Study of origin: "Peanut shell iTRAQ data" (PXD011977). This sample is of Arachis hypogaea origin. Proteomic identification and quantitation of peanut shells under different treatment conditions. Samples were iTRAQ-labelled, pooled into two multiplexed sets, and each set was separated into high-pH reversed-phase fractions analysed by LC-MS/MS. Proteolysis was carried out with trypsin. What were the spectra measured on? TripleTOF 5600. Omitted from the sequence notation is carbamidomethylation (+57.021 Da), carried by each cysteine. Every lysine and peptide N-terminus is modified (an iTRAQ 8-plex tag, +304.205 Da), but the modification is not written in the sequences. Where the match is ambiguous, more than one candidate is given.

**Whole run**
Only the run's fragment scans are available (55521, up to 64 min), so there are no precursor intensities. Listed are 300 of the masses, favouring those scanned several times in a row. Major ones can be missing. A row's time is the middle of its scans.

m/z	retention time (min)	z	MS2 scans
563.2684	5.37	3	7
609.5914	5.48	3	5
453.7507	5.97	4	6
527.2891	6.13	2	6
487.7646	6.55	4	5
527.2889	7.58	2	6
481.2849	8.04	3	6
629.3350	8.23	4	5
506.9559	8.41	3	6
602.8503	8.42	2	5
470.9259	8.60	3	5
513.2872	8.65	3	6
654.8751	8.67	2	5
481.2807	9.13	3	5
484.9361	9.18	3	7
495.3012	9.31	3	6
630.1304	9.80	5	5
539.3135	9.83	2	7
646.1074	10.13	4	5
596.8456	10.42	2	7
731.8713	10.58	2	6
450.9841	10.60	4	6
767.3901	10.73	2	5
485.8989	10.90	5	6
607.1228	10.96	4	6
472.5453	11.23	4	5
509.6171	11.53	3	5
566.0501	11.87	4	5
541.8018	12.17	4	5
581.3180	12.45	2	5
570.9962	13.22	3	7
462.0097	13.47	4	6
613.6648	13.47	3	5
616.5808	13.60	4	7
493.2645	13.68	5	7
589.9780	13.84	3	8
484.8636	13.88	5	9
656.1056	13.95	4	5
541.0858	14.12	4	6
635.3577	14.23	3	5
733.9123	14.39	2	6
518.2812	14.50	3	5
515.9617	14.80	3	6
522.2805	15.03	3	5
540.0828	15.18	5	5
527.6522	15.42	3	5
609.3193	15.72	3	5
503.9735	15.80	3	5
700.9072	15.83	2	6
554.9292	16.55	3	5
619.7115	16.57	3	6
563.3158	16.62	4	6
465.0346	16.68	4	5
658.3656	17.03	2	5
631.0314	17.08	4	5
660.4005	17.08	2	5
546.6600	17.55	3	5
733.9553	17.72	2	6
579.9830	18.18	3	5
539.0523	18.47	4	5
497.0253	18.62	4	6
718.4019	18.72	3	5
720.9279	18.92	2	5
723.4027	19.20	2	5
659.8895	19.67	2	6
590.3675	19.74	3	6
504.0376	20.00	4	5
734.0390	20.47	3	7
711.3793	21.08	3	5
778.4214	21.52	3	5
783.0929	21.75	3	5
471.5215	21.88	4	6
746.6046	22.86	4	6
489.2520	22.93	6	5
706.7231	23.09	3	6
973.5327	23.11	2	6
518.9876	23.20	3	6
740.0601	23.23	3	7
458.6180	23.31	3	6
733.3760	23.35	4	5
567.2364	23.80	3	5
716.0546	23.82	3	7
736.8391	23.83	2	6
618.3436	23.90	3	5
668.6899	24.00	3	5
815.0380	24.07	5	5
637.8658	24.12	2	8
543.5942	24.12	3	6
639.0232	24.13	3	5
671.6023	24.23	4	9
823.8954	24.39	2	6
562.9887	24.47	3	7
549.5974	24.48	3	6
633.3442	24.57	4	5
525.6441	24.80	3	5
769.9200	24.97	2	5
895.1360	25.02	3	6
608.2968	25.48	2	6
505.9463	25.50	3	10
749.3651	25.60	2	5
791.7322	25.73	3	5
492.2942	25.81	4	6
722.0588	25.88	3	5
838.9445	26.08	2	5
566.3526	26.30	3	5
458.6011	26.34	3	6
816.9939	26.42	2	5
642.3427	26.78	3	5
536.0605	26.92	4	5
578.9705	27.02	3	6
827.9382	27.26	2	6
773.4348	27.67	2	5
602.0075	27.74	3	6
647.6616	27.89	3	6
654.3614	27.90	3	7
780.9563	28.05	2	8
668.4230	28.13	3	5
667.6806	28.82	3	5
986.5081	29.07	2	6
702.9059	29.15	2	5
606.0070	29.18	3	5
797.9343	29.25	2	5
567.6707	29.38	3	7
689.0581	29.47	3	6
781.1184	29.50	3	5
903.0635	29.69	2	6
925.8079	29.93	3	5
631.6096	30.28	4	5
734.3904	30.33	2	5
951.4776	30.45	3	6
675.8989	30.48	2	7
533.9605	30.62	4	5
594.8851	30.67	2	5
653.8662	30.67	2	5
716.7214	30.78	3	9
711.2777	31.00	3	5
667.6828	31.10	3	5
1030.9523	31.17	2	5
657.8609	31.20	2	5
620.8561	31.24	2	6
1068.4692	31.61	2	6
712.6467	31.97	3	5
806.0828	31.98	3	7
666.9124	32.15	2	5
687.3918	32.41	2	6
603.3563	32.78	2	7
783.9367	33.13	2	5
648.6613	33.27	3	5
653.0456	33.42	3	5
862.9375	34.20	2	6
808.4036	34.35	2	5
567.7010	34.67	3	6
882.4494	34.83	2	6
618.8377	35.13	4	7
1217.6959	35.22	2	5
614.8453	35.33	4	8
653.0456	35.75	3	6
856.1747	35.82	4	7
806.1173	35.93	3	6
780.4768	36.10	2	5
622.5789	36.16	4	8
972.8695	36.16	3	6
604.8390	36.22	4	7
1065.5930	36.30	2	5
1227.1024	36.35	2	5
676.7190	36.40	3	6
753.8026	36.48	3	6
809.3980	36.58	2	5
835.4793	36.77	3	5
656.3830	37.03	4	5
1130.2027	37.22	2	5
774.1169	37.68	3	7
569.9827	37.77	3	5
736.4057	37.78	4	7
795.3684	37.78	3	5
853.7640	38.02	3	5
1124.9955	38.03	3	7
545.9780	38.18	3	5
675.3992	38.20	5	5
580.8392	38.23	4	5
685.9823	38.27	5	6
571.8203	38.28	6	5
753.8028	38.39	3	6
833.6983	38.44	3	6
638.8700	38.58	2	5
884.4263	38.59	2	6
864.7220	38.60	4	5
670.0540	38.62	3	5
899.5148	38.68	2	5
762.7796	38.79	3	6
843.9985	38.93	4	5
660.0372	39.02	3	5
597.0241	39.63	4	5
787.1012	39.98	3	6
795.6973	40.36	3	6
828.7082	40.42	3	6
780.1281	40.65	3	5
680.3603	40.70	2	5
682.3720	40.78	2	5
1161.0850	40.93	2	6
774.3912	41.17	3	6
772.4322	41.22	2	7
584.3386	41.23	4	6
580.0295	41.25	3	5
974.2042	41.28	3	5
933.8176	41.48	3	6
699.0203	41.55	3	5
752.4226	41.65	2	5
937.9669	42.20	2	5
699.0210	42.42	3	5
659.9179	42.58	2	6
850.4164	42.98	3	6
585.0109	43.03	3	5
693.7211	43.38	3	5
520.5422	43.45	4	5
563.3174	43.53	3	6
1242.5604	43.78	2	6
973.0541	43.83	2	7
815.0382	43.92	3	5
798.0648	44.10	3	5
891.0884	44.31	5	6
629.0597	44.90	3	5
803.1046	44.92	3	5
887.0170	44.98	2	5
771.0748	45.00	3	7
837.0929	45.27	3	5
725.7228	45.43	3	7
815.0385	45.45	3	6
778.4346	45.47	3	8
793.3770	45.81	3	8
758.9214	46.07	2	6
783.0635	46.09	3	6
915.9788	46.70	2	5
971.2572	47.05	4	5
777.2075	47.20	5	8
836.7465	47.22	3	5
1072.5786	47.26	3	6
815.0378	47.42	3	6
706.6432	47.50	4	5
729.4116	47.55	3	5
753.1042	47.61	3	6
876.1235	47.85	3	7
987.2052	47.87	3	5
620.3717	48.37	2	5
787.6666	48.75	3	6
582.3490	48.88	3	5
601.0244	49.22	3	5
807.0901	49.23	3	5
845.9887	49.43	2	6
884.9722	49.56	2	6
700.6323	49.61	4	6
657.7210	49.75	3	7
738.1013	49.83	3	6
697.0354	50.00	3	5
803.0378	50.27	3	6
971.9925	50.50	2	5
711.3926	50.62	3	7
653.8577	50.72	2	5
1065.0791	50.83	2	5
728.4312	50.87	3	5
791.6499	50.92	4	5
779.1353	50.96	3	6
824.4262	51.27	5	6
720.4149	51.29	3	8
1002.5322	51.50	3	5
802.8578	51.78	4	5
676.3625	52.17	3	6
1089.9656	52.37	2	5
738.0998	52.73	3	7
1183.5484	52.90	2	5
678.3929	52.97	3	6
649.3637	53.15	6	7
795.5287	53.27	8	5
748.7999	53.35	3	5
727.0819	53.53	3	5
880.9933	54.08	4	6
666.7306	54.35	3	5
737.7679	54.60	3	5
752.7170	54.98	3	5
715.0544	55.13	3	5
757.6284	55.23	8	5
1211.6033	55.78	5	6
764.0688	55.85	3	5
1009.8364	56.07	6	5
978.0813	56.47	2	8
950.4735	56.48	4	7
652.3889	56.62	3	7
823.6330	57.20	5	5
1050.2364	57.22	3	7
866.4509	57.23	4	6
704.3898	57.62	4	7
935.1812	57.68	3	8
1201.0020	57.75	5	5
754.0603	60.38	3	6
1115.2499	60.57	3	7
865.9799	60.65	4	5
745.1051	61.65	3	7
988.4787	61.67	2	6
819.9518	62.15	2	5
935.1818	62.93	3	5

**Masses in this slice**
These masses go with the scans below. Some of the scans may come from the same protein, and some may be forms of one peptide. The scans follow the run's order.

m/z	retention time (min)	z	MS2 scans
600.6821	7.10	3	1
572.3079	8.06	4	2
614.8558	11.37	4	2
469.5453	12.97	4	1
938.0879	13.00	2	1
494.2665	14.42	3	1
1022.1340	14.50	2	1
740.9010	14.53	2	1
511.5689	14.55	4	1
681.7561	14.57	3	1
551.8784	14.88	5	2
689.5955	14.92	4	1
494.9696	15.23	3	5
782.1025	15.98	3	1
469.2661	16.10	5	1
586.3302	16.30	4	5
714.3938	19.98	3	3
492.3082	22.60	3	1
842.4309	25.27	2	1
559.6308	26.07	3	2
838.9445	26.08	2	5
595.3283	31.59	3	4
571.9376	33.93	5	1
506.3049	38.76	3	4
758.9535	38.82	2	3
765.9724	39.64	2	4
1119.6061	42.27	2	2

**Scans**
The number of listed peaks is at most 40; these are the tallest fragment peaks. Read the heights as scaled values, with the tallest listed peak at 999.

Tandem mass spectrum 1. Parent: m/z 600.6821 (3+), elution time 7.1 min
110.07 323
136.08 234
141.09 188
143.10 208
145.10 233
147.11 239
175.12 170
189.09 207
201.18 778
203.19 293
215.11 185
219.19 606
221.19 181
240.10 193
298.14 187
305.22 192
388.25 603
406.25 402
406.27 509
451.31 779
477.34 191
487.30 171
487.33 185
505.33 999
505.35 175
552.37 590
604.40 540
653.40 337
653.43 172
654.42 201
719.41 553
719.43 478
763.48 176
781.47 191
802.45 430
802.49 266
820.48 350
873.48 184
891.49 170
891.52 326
Suggested sequence: TVVDTAQQTTK
Probability correct: 0.99
Peak identities: 451.31 = y1, 552.37 = y2, 653.40 = y3, 781.47 = y4, 406.27 = b1, 505.33 = b2, 604.40 = b3, 719.43 = b4, 820.48 = b5, 891.52 = b6, 763.48 = y4-H2O, 487.33 = b2-H2O, 802.45 = b5-H2O, 873.48 = b6-H2O, 477.34 = a2

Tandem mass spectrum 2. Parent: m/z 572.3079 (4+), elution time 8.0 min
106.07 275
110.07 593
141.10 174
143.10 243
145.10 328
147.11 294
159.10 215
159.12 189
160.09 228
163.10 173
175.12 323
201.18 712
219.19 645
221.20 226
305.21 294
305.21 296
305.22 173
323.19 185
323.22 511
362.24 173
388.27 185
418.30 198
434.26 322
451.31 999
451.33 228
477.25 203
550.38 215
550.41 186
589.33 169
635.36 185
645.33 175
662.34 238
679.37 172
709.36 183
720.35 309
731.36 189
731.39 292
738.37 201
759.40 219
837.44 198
Suggested sequence: SGSDSVQNNSSLGAQVK
Probability correct: 0.90
Peak identities: 451.31 = y1, 550.38 = y2, 738.37 = b5, 837.44 = b6, 720.35 = b5-H2O

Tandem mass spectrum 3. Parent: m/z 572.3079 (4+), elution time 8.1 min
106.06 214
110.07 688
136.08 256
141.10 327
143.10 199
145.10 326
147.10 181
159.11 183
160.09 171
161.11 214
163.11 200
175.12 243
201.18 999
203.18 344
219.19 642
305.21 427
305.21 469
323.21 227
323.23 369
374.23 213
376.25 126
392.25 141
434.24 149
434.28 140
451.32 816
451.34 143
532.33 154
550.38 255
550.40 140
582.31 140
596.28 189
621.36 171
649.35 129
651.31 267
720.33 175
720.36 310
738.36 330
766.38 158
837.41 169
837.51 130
Same precursor as scan 2 and at about the same time. The peaks in common include scan 2's b5, y1 and y2.
Suggested sequence: SGSDSVQNNSSLGAQVK
Probability correct: 0.90
Peak identities: 451.32 = y1, 550.38 = y2, 738.36 = b5, 837.41 = b6, 720.36 = b5-H2O, 305.21 = whole tag

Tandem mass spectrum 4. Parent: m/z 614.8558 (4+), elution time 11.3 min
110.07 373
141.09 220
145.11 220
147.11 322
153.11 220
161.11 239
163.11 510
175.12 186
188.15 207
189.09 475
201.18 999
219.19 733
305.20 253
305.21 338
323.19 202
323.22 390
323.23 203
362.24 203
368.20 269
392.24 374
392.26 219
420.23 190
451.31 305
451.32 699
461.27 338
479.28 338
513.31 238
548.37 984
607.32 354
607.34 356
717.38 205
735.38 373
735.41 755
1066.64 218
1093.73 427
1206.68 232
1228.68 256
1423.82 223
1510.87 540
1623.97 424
Suggested sequence: SSQQVLSNVDNKPK
Probability correct: 0.55
Other possibilities: anything else (confidence 0.45)
Peak identities: 451.32 = y1, 548.37 = y2, 392.24 = b1, 479.28 = b2, 607.34 = b3, 735.38 = b4, 461.27 = b2-H2O, 717.38 = b4-H2O, 305.21 = whole tag

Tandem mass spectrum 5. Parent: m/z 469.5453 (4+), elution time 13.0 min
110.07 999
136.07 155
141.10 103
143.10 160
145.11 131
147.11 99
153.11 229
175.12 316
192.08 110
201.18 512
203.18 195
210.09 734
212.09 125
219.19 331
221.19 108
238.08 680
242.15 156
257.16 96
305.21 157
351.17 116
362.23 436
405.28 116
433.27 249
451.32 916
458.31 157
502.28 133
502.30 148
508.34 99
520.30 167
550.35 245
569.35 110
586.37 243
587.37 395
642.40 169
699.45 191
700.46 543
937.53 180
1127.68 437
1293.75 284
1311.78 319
Suggested sequence: GASAAVRPLPSLK
Probability correct: 0.99
Peak identities: 451.32 = y1, 362.23 = b1, 433.27 = b2, 520.30 = b3, 1127.68 = b9, 1311.78 = b11, 1293.75 = b11-H2O, 405.28 = a2, 242.15 = int(AAV), 305.21 = whole tag

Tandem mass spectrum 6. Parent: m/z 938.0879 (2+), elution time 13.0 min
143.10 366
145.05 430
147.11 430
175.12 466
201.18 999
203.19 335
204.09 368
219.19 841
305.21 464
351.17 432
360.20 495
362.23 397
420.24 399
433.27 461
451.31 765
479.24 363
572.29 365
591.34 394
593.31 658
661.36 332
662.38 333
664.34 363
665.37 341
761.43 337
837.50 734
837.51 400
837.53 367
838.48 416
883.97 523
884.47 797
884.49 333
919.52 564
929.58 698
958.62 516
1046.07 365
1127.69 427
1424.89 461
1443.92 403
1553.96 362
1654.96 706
Same neutral mass as scan 5, in a different charge state and at about the same time. Recurring here: that scan's b1, b2, b9 and y1.
Suggested sequence: GASAAVRPLPSLK
Probability correct: 0.99
Peak identities: 451.31 = y1, 958.62 = y6, 362.23 = b1, 433.27 = b2, 591.34 = b4, 662.38 = b5, 761.43 = b6, 1127.69 = b9, 1424.89 = y11-H2O, 929.58 = precursor-NH3++, 305.21 = whole tag

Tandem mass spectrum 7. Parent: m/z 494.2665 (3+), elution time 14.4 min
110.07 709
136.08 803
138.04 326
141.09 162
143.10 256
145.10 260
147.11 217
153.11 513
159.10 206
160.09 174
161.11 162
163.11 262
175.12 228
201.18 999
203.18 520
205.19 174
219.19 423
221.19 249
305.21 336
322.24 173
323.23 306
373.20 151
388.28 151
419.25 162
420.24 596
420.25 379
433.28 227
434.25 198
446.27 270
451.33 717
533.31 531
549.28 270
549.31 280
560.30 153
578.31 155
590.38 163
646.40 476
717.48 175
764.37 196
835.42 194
Suggested sequence: N(deam)EASGALSGLTR
Probability correct: 0.98
Peak identities: 175.12 = y1, 446.27 = y4, 533.31 = y5, 646.40 = y6, 420.24 = b1, 549.28 = b2, 764.37 = b5, 835.42 = b6

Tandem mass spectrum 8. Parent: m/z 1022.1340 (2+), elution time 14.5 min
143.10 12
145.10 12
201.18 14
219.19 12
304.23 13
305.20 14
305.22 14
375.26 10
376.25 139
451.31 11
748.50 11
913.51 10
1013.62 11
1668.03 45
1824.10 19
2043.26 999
Suggested sequence: APGASAAVRPLPSLK
Probability correct: 0.60
Other possibilities: anything else (confidence 0.40)
Peak identities: 451.31 = y1, 1668.03 = y14, 376.25 = b1, 1013.62 = precursor-NH3++, 2043.26 = precursor

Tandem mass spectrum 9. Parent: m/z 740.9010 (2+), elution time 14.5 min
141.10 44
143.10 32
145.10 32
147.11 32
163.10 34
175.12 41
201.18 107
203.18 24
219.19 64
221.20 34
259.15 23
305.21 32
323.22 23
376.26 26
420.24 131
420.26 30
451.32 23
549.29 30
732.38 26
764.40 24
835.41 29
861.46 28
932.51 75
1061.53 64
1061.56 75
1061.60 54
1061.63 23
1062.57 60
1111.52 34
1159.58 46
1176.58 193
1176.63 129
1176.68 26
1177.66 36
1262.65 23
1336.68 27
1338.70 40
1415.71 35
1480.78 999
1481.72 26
The same neutral mass as scan 7, in a different charge state and at about the same time. Shared peaks include scan 7's b1, b2, b6 and y1.
Suggested sequence: N(deam)EASGALSGLTR
Probability correct: 0.80
Other possibilities: anything else (confidence 0.20)
Peak identities: 175.12 = y1, 861.46 = y9, 932.51 = y10, 1061.56 = y11, 420.24 = b1, 549.29 = b2, 835.41 = b6, 732.38 = precursor-NH3++, 1480.78 = precursor

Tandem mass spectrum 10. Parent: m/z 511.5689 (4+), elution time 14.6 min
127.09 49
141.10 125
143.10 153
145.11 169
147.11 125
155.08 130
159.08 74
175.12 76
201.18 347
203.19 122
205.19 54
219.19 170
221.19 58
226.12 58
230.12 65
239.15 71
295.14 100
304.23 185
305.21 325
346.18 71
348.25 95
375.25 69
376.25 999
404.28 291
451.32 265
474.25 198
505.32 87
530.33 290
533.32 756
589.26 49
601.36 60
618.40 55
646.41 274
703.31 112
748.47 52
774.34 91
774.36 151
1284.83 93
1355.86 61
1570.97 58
Relative to scan 6, the neutral mass is about 168.09 Da heavier. Recurring here: scan 6's y1. Moved by the same mass: that scan's b1 to 530.33 (b3 here), b2 to 601.36 (b4 here).
Suggested sequence: APGASAAVRPLPSLK
Probability correct: 0.99
Peak identities: 451.32 = y1, 1284.83 = y9, 1355.86 = y10, 505.32 = y12+++, 1570.97 = y13, 376.25 = b1, 530.33 = b3, 601.36 = b4, 748.47 = y12-H2O++, 348.25 = a1, 226.12 = int(PGA), 230.12 = int(ASA), 305.21 = whole tag

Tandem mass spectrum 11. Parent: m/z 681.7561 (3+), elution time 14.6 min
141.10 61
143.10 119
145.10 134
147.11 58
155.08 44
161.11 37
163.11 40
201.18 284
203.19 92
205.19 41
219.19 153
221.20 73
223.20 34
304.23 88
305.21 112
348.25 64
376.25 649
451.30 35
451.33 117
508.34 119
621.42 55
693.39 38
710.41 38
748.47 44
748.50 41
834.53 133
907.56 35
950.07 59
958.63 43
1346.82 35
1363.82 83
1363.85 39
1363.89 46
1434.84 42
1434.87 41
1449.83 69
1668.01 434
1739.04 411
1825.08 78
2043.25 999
Suggested sequence: APGASAAVRPLPSLK
Probability correct: 0.90
Peak identities: 451.33 = y1, 748.50 = y4, 958.63 = y6, 1668.01 = y14, 376.25 = b1, 748.47 = y12-H2O++, 348.25 = a1

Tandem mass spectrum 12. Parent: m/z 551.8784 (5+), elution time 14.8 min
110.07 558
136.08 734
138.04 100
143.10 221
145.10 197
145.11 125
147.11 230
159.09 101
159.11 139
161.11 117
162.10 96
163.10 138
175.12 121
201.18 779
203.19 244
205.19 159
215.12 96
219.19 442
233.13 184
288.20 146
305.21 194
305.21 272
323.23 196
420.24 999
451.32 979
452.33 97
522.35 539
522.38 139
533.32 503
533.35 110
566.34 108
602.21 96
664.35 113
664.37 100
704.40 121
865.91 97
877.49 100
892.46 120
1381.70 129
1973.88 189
Suggested sequence: DIMQTVHHN(deam)AYDQDPYAK
Probability correct: 0.70
Other possibilities: DIMQ(deam)TVHHNAYDQDPYAK (confidence 0.05); anything else (confidence 0.25)
Peak identities, taking the likeliest candidate: 451.32 = y1, 522.35 = y2, 420.24 = b1, 533.32 = b2, 664.37 = b3, 1381.70 = b9, 865.91 = b12++, 1973.88 = b14, 110.07 = imm H, 136.08 = imm Y, 305.21 = whole tag

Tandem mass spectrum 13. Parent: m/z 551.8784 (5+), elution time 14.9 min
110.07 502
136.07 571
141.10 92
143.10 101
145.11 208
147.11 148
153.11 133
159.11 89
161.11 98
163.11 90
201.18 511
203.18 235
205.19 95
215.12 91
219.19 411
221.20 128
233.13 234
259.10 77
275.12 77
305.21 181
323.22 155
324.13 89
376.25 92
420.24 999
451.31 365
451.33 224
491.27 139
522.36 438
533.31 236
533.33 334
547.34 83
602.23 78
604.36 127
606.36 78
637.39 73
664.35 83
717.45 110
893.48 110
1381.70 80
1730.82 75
Suggested sequence: DIMQTVHHN(deam)AYDQDPYAK
Probability correct: 0.65
Other possibilities: anything else (confidence 0.35)
Peak identities: 451.31 = y1, 522.36 = y2, 420.24 = b1, 533.33 = b2, 893.48 = b5, 1381.70 = b9, 1730.82 = b12, 324.13 = int(HN(deam)A), 110.07 = imm H, 136.07 = imm Y, 305.21 = whole tag

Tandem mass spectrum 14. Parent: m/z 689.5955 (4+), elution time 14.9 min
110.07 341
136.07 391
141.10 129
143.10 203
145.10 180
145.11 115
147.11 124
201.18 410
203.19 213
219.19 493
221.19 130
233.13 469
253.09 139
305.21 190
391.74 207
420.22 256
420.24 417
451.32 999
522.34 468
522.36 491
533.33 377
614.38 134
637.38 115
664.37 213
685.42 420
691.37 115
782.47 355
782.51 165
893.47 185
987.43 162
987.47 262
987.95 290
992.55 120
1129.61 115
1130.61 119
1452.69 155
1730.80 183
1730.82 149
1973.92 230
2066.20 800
Suggested sequence: DIMQTVHHN(deam)AYDQDPYAK
Probability correct: 0.75
Other possibilities: DIMQTVHHNAYDQ(deam)DPYAK (confidence 0.10)
Peak identities, taking the likeliest candidate: 451.32 = y1, 522.36 = y2, 685.42 = y3, 782.47 = y4, 391.74 = y4++, 420.24 = b1, 533.33 = b2, 664.37 = b3, 893.47 = b5, 992.55 = b6, 1129.61 = b7, 1452.69 = b10, 1730.80 = b12, 1973.92 = b14, 987.47 = b14++, 253.09 = int(HN(deam)), 110.07 = imm H, 136.07 = imm Y, 305.21 = whole tag, 1130.61 = b7 isotope

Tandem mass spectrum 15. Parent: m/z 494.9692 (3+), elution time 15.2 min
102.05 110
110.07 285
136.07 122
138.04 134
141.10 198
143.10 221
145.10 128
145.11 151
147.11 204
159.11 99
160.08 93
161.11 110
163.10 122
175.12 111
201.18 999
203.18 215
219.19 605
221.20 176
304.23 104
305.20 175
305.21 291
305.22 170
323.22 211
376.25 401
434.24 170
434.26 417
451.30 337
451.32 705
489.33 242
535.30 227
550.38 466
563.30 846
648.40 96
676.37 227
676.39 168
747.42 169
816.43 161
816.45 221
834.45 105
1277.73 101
Suggested sequence: EEIASVVK
Probability correct: 0.99
Peak identities: 451.32 = y1, 550.38 = y2, 434.26 = b1, 563.30 = b2, 676.37 = b3, 747.42 = b4, 834.45 = b5, 816.43 = b5-H2O, 535.30 = a2, 102.05 = imm E, 305.21 = whole tag

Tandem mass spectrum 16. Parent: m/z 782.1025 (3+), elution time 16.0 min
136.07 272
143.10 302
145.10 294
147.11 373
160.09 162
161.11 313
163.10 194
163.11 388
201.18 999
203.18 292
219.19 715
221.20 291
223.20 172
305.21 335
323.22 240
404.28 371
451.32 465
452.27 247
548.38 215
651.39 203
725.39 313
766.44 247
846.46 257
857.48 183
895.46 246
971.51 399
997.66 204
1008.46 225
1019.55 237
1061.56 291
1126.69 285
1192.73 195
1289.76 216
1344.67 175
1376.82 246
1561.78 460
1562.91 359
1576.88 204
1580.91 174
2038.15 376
Suggested sequence: FKLEYSAEDEAK with an M+2 precursor
Probability correct: 0.99
Peak identities: 451.32 = y1, 651.39 = y3, 766.44 = y4, 895.46 = y5, 997.66 = b3, 1126.69 = b4, 1289.76 = b5, 1376.82 = b6, 1576.88 = b8, 846.46 = b9++, 136.07 = imm Y, 305.21 = whole tag

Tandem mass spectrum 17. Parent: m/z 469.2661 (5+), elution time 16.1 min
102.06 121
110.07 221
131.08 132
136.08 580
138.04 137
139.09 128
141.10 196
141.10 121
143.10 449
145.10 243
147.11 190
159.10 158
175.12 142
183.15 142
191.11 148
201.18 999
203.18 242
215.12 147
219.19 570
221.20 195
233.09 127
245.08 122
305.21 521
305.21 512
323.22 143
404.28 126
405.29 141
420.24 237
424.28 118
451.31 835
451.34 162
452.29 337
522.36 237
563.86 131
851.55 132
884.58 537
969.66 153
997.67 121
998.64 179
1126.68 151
Suggested sequence: FKLEYSAEDEAK
Probability correct: 0.99
Peak identities: 451.31 = y1, 522.36 = y2, 452.29 = b1, 884.58 = b2, 997.67 = b3, 563.86 = b4++, 424.28 = a1, 969.66 = a3, 136.08 = imm Y, 305.21 = whole tag

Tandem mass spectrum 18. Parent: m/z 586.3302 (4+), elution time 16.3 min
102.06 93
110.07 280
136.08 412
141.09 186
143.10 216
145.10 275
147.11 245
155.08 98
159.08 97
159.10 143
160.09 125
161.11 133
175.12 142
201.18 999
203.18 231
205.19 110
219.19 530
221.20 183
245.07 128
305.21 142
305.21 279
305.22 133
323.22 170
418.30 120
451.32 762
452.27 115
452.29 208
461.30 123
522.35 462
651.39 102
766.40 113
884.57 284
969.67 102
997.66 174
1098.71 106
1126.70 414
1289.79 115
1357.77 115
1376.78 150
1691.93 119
Same neutral mass as scan 17, at another charge and at about the same time. Recurring here: scan 17's b2, b3, y1 and y2.
Suggested sequence: FKLEYSAEDEAK
Probability correct: 0.99
Peak identities: 451.32 = y1, 522.35 = y2, 651.39 = y3, 452.27 = b1, 884.57 = b2, 997.66 = b3, 1126.70 = b4, 1289.79 = b5, 1376.78 = b6, 1691.93 = b9, 969.67 = a3, 1098.71 = a4, 136.08 = imm Y, 305.21 = whole tag

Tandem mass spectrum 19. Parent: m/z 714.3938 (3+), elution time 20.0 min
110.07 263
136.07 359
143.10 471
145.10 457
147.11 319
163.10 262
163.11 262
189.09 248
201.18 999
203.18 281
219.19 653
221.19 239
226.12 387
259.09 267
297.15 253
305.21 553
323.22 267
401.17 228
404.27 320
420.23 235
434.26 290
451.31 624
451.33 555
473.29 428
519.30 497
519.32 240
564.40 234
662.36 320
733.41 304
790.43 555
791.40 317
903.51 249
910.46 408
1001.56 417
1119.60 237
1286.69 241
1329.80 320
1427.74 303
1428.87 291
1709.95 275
Suggested sequence: EQPRDRTPPISSLANR
Probability correct: 0.45
Other possibilities: anything else (confidence 0.55)
Peak identities: 473.29 = y4, 790.43 = y14++, 434.26 = b1, 519.30 = y10-H2O++, 733.41 = y13-NH3++, 305.21 = whole tag

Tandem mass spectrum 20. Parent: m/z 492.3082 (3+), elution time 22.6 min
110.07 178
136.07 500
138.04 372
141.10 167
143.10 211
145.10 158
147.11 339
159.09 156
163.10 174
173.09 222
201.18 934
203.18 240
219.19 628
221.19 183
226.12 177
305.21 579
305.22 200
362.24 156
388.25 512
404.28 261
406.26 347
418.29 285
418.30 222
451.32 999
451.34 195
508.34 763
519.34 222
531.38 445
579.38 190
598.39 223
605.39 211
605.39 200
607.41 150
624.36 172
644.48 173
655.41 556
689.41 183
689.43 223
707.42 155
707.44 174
Suggested sequence: TLTSLGFK
Probability correct: 0.99
Peak identities: 451.32 = y1, 598.39 = y2, 655.41 = y3, 406.26 = b1, 519.34 = b2, 707.42 = b4, 689.41 = b4-H2O

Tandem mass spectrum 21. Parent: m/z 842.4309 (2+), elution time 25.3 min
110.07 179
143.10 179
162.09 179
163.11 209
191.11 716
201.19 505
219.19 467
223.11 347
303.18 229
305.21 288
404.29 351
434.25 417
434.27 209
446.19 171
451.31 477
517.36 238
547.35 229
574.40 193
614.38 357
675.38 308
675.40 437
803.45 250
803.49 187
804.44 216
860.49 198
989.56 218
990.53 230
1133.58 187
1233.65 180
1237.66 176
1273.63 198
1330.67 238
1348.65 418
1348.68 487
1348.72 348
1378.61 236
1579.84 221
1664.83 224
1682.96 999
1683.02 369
Suggested sequence: ELQQGESGTGGIFG
Probability correct: 0.99
Peak identities: 223.11 = y2, 434.25 = b1, 547.35 = b2, 675.40 = b3, 803.45 = b4, 860.49 = b5, 1133.58 = b8, 1348.68 = b11, 1273.63 = b10-H2O, 1330.67 = b11-H2O

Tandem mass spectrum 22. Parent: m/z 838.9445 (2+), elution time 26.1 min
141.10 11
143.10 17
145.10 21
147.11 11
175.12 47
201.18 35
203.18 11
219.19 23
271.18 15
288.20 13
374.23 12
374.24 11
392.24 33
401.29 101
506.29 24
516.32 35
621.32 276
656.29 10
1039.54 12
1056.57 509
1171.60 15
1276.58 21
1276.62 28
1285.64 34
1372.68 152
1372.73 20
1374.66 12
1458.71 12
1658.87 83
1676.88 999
Suggested sequence: SNDPNSLEDILR
Probability correct: 0.99
Peak identities: 175.12 = y1, 288.20 = y2, 401.29 = y3, 516.32 = y4, 1056.57 = y9, 1171.60 = y10, 1285.64 = y11, 392.24 = b1, 506.29 = b2, 621.32 = b3, 271.18 = y2-NH3, 1039.54 = y9-NH3, 1372.68 = b10-NH3, 1676.88 = precursor, 656.29 = int(PNSLED)

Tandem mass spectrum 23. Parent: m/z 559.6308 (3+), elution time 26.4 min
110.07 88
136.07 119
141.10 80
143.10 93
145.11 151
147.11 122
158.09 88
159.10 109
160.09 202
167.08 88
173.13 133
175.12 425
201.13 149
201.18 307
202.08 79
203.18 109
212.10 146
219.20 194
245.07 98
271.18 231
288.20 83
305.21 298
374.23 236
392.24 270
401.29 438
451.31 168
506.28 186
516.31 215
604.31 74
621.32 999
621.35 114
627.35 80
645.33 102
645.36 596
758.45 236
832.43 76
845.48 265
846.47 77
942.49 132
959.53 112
The same neutral mass as scan 22, in a different charge state and at about the same time. The peaks in common include scan 22's b1, b2, b3, y1, y2, y3 and y4.
Suggested sequence: SNDPNSLEDILR
Probability correct: 0.99
Peak identities: 175.12 = y1, 288.20 = y2, 401.29 = y3, 516.31 = y4, 645.36 = y5, 758.45 = y6, 845.48 = y7, 959.53 = y8, 392.24 = b1, 506.28 = b2, 621.32 = b3, 158.09 = y1-NH3, 271.18 = y2-NH3, 627.35 = y5-H2O, 942.49 = y8-NH3, 173.13 = int(SL-CO), 201.13 = int(SL), 202.08 = int(NS), 305.21 = whole tag

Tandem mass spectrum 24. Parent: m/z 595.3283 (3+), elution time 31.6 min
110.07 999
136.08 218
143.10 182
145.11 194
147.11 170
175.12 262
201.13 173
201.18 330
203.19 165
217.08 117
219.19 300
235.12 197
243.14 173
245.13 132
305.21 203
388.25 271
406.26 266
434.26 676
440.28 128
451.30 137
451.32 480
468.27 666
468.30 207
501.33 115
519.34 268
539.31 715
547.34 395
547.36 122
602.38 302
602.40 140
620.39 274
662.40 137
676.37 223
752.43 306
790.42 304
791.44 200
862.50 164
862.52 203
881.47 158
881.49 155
Suggested sequence: YAHNLETYLLSR
Probability correct: 0.99
Peak identities: 175.12 = y1, 752.43 = y6, 881.47 = y7, 468.27 = b1, 539.31 = b2, 676.37 = b3, 790.42 = b4, 440.28 = a1, 110.07 = imm H, 136.08 = imm Y, 305.21 = whole tag

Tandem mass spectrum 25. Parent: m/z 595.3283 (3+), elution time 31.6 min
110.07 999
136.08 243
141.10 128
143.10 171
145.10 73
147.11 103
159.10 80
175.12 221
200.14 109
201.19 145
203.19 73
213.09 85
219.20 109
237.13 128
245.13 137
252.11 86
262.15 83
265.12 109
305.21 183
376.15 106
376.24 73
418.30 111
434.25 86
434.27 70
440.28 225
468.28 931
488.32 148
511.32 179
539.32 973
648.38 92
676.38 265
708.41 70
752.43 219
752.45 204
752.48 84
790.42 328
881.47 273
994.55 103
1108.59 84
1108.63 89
The same precursor as scan 24 and at about the same time. Shared peaks include that scan's b1, b2, b3, b4, y1, y6 and y7.
Suggested sequence: YAHNLETYLLSR
Probability correct: 0.99
Peak identities: 175.12 = y1, 262.15 = y2, 488.32 = y4, 752.43 = y6, 881.47 = y7, 994.55 = y8, 1108.59 = y9, 468.28 = b1, 539.32 = b2, 676.38 = b3, 790.42 = b4, 245.13 = y2-NH3, 440.28 = a1, 511.32 = a2, 648.38 = a3, 237.13 = int(TY-CO), 252.11 = int(HN), 265.12 = int(TY), 110.07 = imm H, 136.08 = imm Y, 305.21 = whole tag

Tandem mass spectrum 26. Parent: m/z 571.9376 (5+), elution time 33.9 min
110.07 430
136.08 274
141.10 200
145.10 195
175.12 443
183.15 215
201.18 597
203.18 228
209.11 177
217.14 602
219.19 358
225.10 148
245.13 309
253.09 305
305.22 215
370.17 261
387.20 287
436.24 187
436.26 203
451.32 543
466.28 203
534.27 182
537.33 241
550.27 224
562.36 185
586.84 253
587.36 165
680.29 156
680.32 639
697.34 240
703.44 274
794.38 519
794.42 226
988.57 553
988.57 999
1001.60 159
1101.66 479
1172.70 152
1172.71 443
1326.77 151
Suggested sequence: RLEVEGLAPFIPIDHATLQK
Probability correct: 0.90
Peak identities: 451.32 = y1, 1001.60 = y6, 1326.77 = y9, 703.44 = b3, 466.28 = b5++, 988.57 = b6, 1101.66 = b7, 1172.70 = b8, 534.27 = int(PIDHA), 110.07 = imm H

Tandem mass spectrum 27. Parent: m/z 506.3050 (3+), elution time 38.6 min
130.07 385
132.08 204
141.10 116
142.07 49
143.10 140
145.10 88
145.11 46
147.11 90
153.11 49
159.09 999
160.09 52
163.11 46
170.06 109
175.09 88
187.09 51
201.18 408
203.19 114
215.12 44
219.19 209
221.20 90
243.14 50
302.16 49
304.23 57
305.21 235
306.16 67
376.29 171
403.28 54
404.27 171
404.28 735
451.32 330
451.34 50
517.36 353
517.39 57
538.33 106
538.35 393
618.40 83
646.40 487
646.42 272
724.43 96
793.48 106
Suggested sequence: VLEFWSK
Probability correct: 0.99
Peak identities: 451.32 = y1, 538.35 = y2, 724.43 = y3, 404.28 = b1, 517.36 = b2, 646.40 = b3, 793.48 = b4, 376.29 = a1, 159.09 = imm W, 305.21 = whole tag

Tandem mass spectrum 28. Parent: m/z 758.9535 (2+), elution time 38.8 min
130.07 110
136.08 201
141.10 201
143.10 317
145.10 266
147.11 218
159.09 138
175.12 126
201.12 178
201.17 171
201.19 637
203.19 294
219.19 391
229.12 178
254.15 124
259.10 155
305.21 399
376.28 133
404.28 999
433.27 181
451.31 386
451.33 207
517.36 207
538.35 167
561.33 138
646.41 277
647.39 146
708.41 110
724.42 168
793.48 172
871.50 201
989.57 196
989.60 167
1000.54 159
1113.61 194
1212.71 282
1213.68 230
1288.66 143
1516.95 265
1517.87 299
Same neutral mass as scan 27, in a different charge state and at about the same time. The peaks in common include that scan's b1, b2, b3, b4, y1, y2 and y3.
Suggested sequence: VLEFWSK
Probability correct: 0.99
Peak identities: 451.31 = y1, 538.35 = y2, 724.42 = y3, 871.50 = y4, 1000.54 = y5, 1113.61 = y6, 404.28 = b1, 517.36 = b2, 646.41 = b3, 793.48 = b4, 376.28 = a1, 159.09 = imm W, 305.21 = whole tag

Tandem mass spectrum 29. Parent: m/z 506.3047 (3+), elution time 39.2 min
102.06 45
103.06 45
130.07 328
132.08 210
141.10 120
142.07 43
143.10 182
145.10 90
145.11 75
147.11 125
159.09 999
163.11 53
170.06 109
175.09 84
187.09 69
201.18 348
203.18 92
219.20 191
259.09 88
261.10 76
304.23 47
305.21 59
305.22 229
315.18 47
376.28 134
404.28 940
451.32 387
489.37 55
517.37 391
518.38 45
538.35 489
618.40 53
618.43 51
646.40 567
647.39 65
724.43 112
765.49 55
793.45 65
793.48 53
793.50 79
The same neutral mass as scan 28, in a different charge state and at about the same time. Recurring here: that scan's b1, b2, b3, b4, y1, y2 and y3.
Suggested sequence: VLEFWSK
Probability correct: 0.99
Peak identities: 451.32 = y1, 538.35 = y2, 724.43 = y3, 404.28 = b1, 517.37 = b2, 646.40 = b3, 793.48 = b4, 376.28 = a1, 489.37 = a2, 765.49 = a4, 102.06 = imm E, 159.09 = imm W, 305.22 = whole tag

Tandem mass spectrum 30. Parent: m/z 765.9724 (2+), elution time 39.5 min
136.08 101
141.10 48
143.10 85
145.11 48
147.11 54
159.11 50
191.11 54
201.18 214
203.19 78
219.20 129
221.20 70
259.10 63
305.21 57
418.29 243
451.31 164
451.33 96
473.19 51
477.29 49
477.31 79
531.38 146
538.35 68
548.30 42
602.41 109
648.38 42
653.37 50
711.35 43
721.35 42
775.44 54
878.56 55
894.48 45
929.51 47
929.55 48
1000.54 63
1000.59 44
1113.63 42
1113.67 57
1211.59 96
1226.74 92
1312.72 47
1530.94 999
Suggested sequence: LLAYISDK
Probability correct: 0.65
Other possibilities: anything else (confidence 0.35)
Peak identities: 451.31 = y1, 653.37 = y3, 1113.63 = y7, 418.29 = b1, 531.38 = b2, 602.41 = b3, 878.56 = b5, 136.08 = imm Y, 305.21 = whole tag

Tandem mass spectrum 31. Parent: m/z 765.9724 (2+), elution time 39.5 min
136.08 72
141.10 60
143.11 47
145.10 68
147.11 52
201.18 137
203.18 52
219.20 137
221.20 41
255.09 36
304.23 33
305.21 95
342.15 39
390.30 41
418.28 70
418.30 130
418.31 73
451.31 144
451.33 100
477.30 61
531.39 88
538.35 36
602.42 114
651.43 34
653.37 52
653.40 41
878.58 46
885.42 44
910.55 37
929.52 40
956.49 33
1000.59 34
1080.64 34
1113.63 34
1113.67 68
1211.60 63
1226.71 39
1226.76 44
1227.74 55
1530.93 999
Suggested sequence: LLAYISDK
Probability correct: 0.30
Other possibilities: anything else (confidence 0.70)
Peak identities: 451.31 = y1, 653.37 = y3, 929.52 = y5, 1113.63 = y7, 418.30 = b1, 531.39 = b2, 602.42 = b3, 878.58 = b5, 1080.64 = b7, 390.30 = a1, 1530.93 = precursor, 136.08 = imm Y, 305.21 = whole tag

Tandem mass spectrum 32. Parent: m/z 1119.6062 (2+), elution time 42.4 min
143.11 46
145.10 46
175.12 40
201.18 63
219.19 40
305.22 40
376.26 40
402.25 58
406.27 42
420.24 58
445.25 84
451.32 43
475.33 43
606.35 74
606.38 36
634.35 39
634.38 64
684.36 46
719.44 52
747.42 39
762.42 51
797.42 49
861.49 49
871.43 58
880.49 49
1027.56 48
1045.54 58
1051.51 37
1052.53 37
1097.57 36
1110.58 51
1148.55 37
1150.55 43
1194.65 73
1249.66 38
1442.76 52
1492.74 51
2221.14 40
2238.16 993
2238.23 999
Suggested sequence: TIDQVQVVGSSFLDAAQR
Probability correct: 0.90
Peak identities: 445.25 = y4, 1051.51 = y10, 1249.66 = y12, 406.27 = b1, 634.38 = b3, 762.42 = b4, 861.49 = b5, 606.38 = a3, 1110.58 = precursor-H2O++

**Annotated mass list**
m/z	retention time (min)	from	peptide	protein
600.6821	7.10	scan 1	TVVDTAQQTTK	Rhodanese domain-containing protein (A0A445AZ04)
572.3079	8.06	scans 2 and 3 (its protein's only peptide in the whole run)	SGSDSVQNNSSLGAQVK	BAH domain-containing protein (A0A444Z2D4) (rests on one peptide)
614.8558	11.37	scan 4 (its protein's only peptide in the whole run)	SSQQVLSNVDNKPK (uncertain)	BP28 C-terminal domain-containing protein (A0A444YF36), if the peptide is right (rests on one peptide)
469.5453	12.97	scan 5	GASAAVRPLPSLK	Protein argonaute (A0A445D151)
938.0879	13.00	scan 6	GASAAVRPLPSLK	Protein argonaute (A0A445D151)
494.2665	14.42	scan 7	N(deam)EASGALSGLTR	threonine--tRNA ligase (A0A445D857)
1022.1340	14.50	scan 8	APGASAAVRPLPSLK (uncertain)	Protein argonaute (A0A445D151), if the peptide is right
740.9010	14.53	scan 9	N(deam)EASGALSGLTR (uncertain)	threonine--tRNA ligase (A0A445D857), if the peptide is right
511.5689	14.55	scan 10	APGASAAVRPLPSLK	Protein argonaute (A0A445D151)
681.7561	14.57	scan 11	APGASAAVRPLPSLK	Protein argonaute (A0A445D151)
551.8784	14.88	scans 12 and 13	DIMQTVHHN(deam)AYDQDPYAK (uncertain)	Protein argonaute (A0A445D151), if the peptide is right
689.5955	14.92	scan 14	DIMQTVHHN(deam)AYDQDPYAK (site uncertain)	Protein argonaute (A0A445D151)
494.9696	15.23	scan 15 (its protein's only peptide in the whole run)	EEIASVVK	Glycosyltransferase (A0A445EHW0) (rests on one peptide)
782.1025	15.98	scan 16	FKLEYSAEDEAK with an M+2 precursor	threonine--tRNA ligase (A0A445D857)
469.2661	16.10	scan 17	FKLEYSAEDEAK	threonine--tRNA ligase (A0A445D857)
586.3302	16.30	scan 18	FKLEYSAEDEAK	threonine--tRNA ligase (A0A445D857)
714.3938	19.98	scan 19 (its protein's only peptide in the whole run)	EQPRDRTPPISSLANR (only a guess)	Transposase Tnp1/En/Spm-like domain-containing protein (A0A445BLE7), if the peptide is right (rests on one peptide)
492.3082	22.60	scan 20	TLTSLGFK	Rhodanese domain-containing protein (A0A445AZ04)
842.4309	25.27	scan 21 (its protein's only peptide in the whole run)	ELQQGESGTGGIFG	cyclin-dependent kinase (A0A445DLI3) (rests on one peptide)
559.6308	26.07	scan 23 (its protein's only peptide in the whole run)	SNDPNSLEDILR	atp8 (rests on one peptide)
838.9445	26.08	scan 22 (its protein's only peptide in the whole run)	SNDPNSLEDILR	atp8 (rests on one peptide)
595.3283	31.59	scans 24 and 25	YAHNLETYLLSR	isoleucine--tRNA ligase (A0A445D7A9)
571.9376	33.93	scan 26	RLEVEGLAPFIPIDHATLQK	isoleucine--tRNA ligase (A0A445D7A9)
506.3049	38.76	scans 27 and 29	VLEFWSK	isoleucine--tRNA ligase (A0A445D7A9)
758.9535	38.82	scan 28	VLEFWSK	isoleucine--tRNA ligase (A0A445D7A9)
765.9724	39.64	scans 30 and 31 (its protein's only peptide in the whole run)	LLAYISDK (uncertain)	Cullin-1 (A0A445D0L5), if the peptide is right (rests on one peptide)
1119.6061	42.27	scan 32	TIDQVQVVGSSFLDAAQR	Rhodanese domain-containing protein (A0A445AZ04)

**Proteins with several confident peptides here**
- Scans 1, 20 and 32: 3 peptides of Rhodanese domain-containing protein (Ahy_B01g056513, A0A445AZ04). These scans cover residues 88-105, 167-177 and 333-340 of its 401 residues.
- Scans 5, 6, 10, 11 and 14: 3 peptides of Protein argonaute (Ahy_A05g022602, A0A445D151). These scans cover residues 541-558 and 1033-1047 of its 1057 residues. Scans 8, 12 and 13 may belong here too.
- Scans 7, 16, 17 and 18: 2 peptides of threonine--tRNA ligase (Ahy_A05g025339, A0A445D857). These scans cover residues 442-453 and 570-581 of its 714 residues. Scan 9 may belong here too.
- Scans 24, 25, 26, 27, 28 and 29: 3 peptides of isoleucine--tRNA ligase (Ahy_A05g024756, A0A445D7A9). These scans cover residues 19-25, 700-719 and 1120-1131 of its 1195 residues.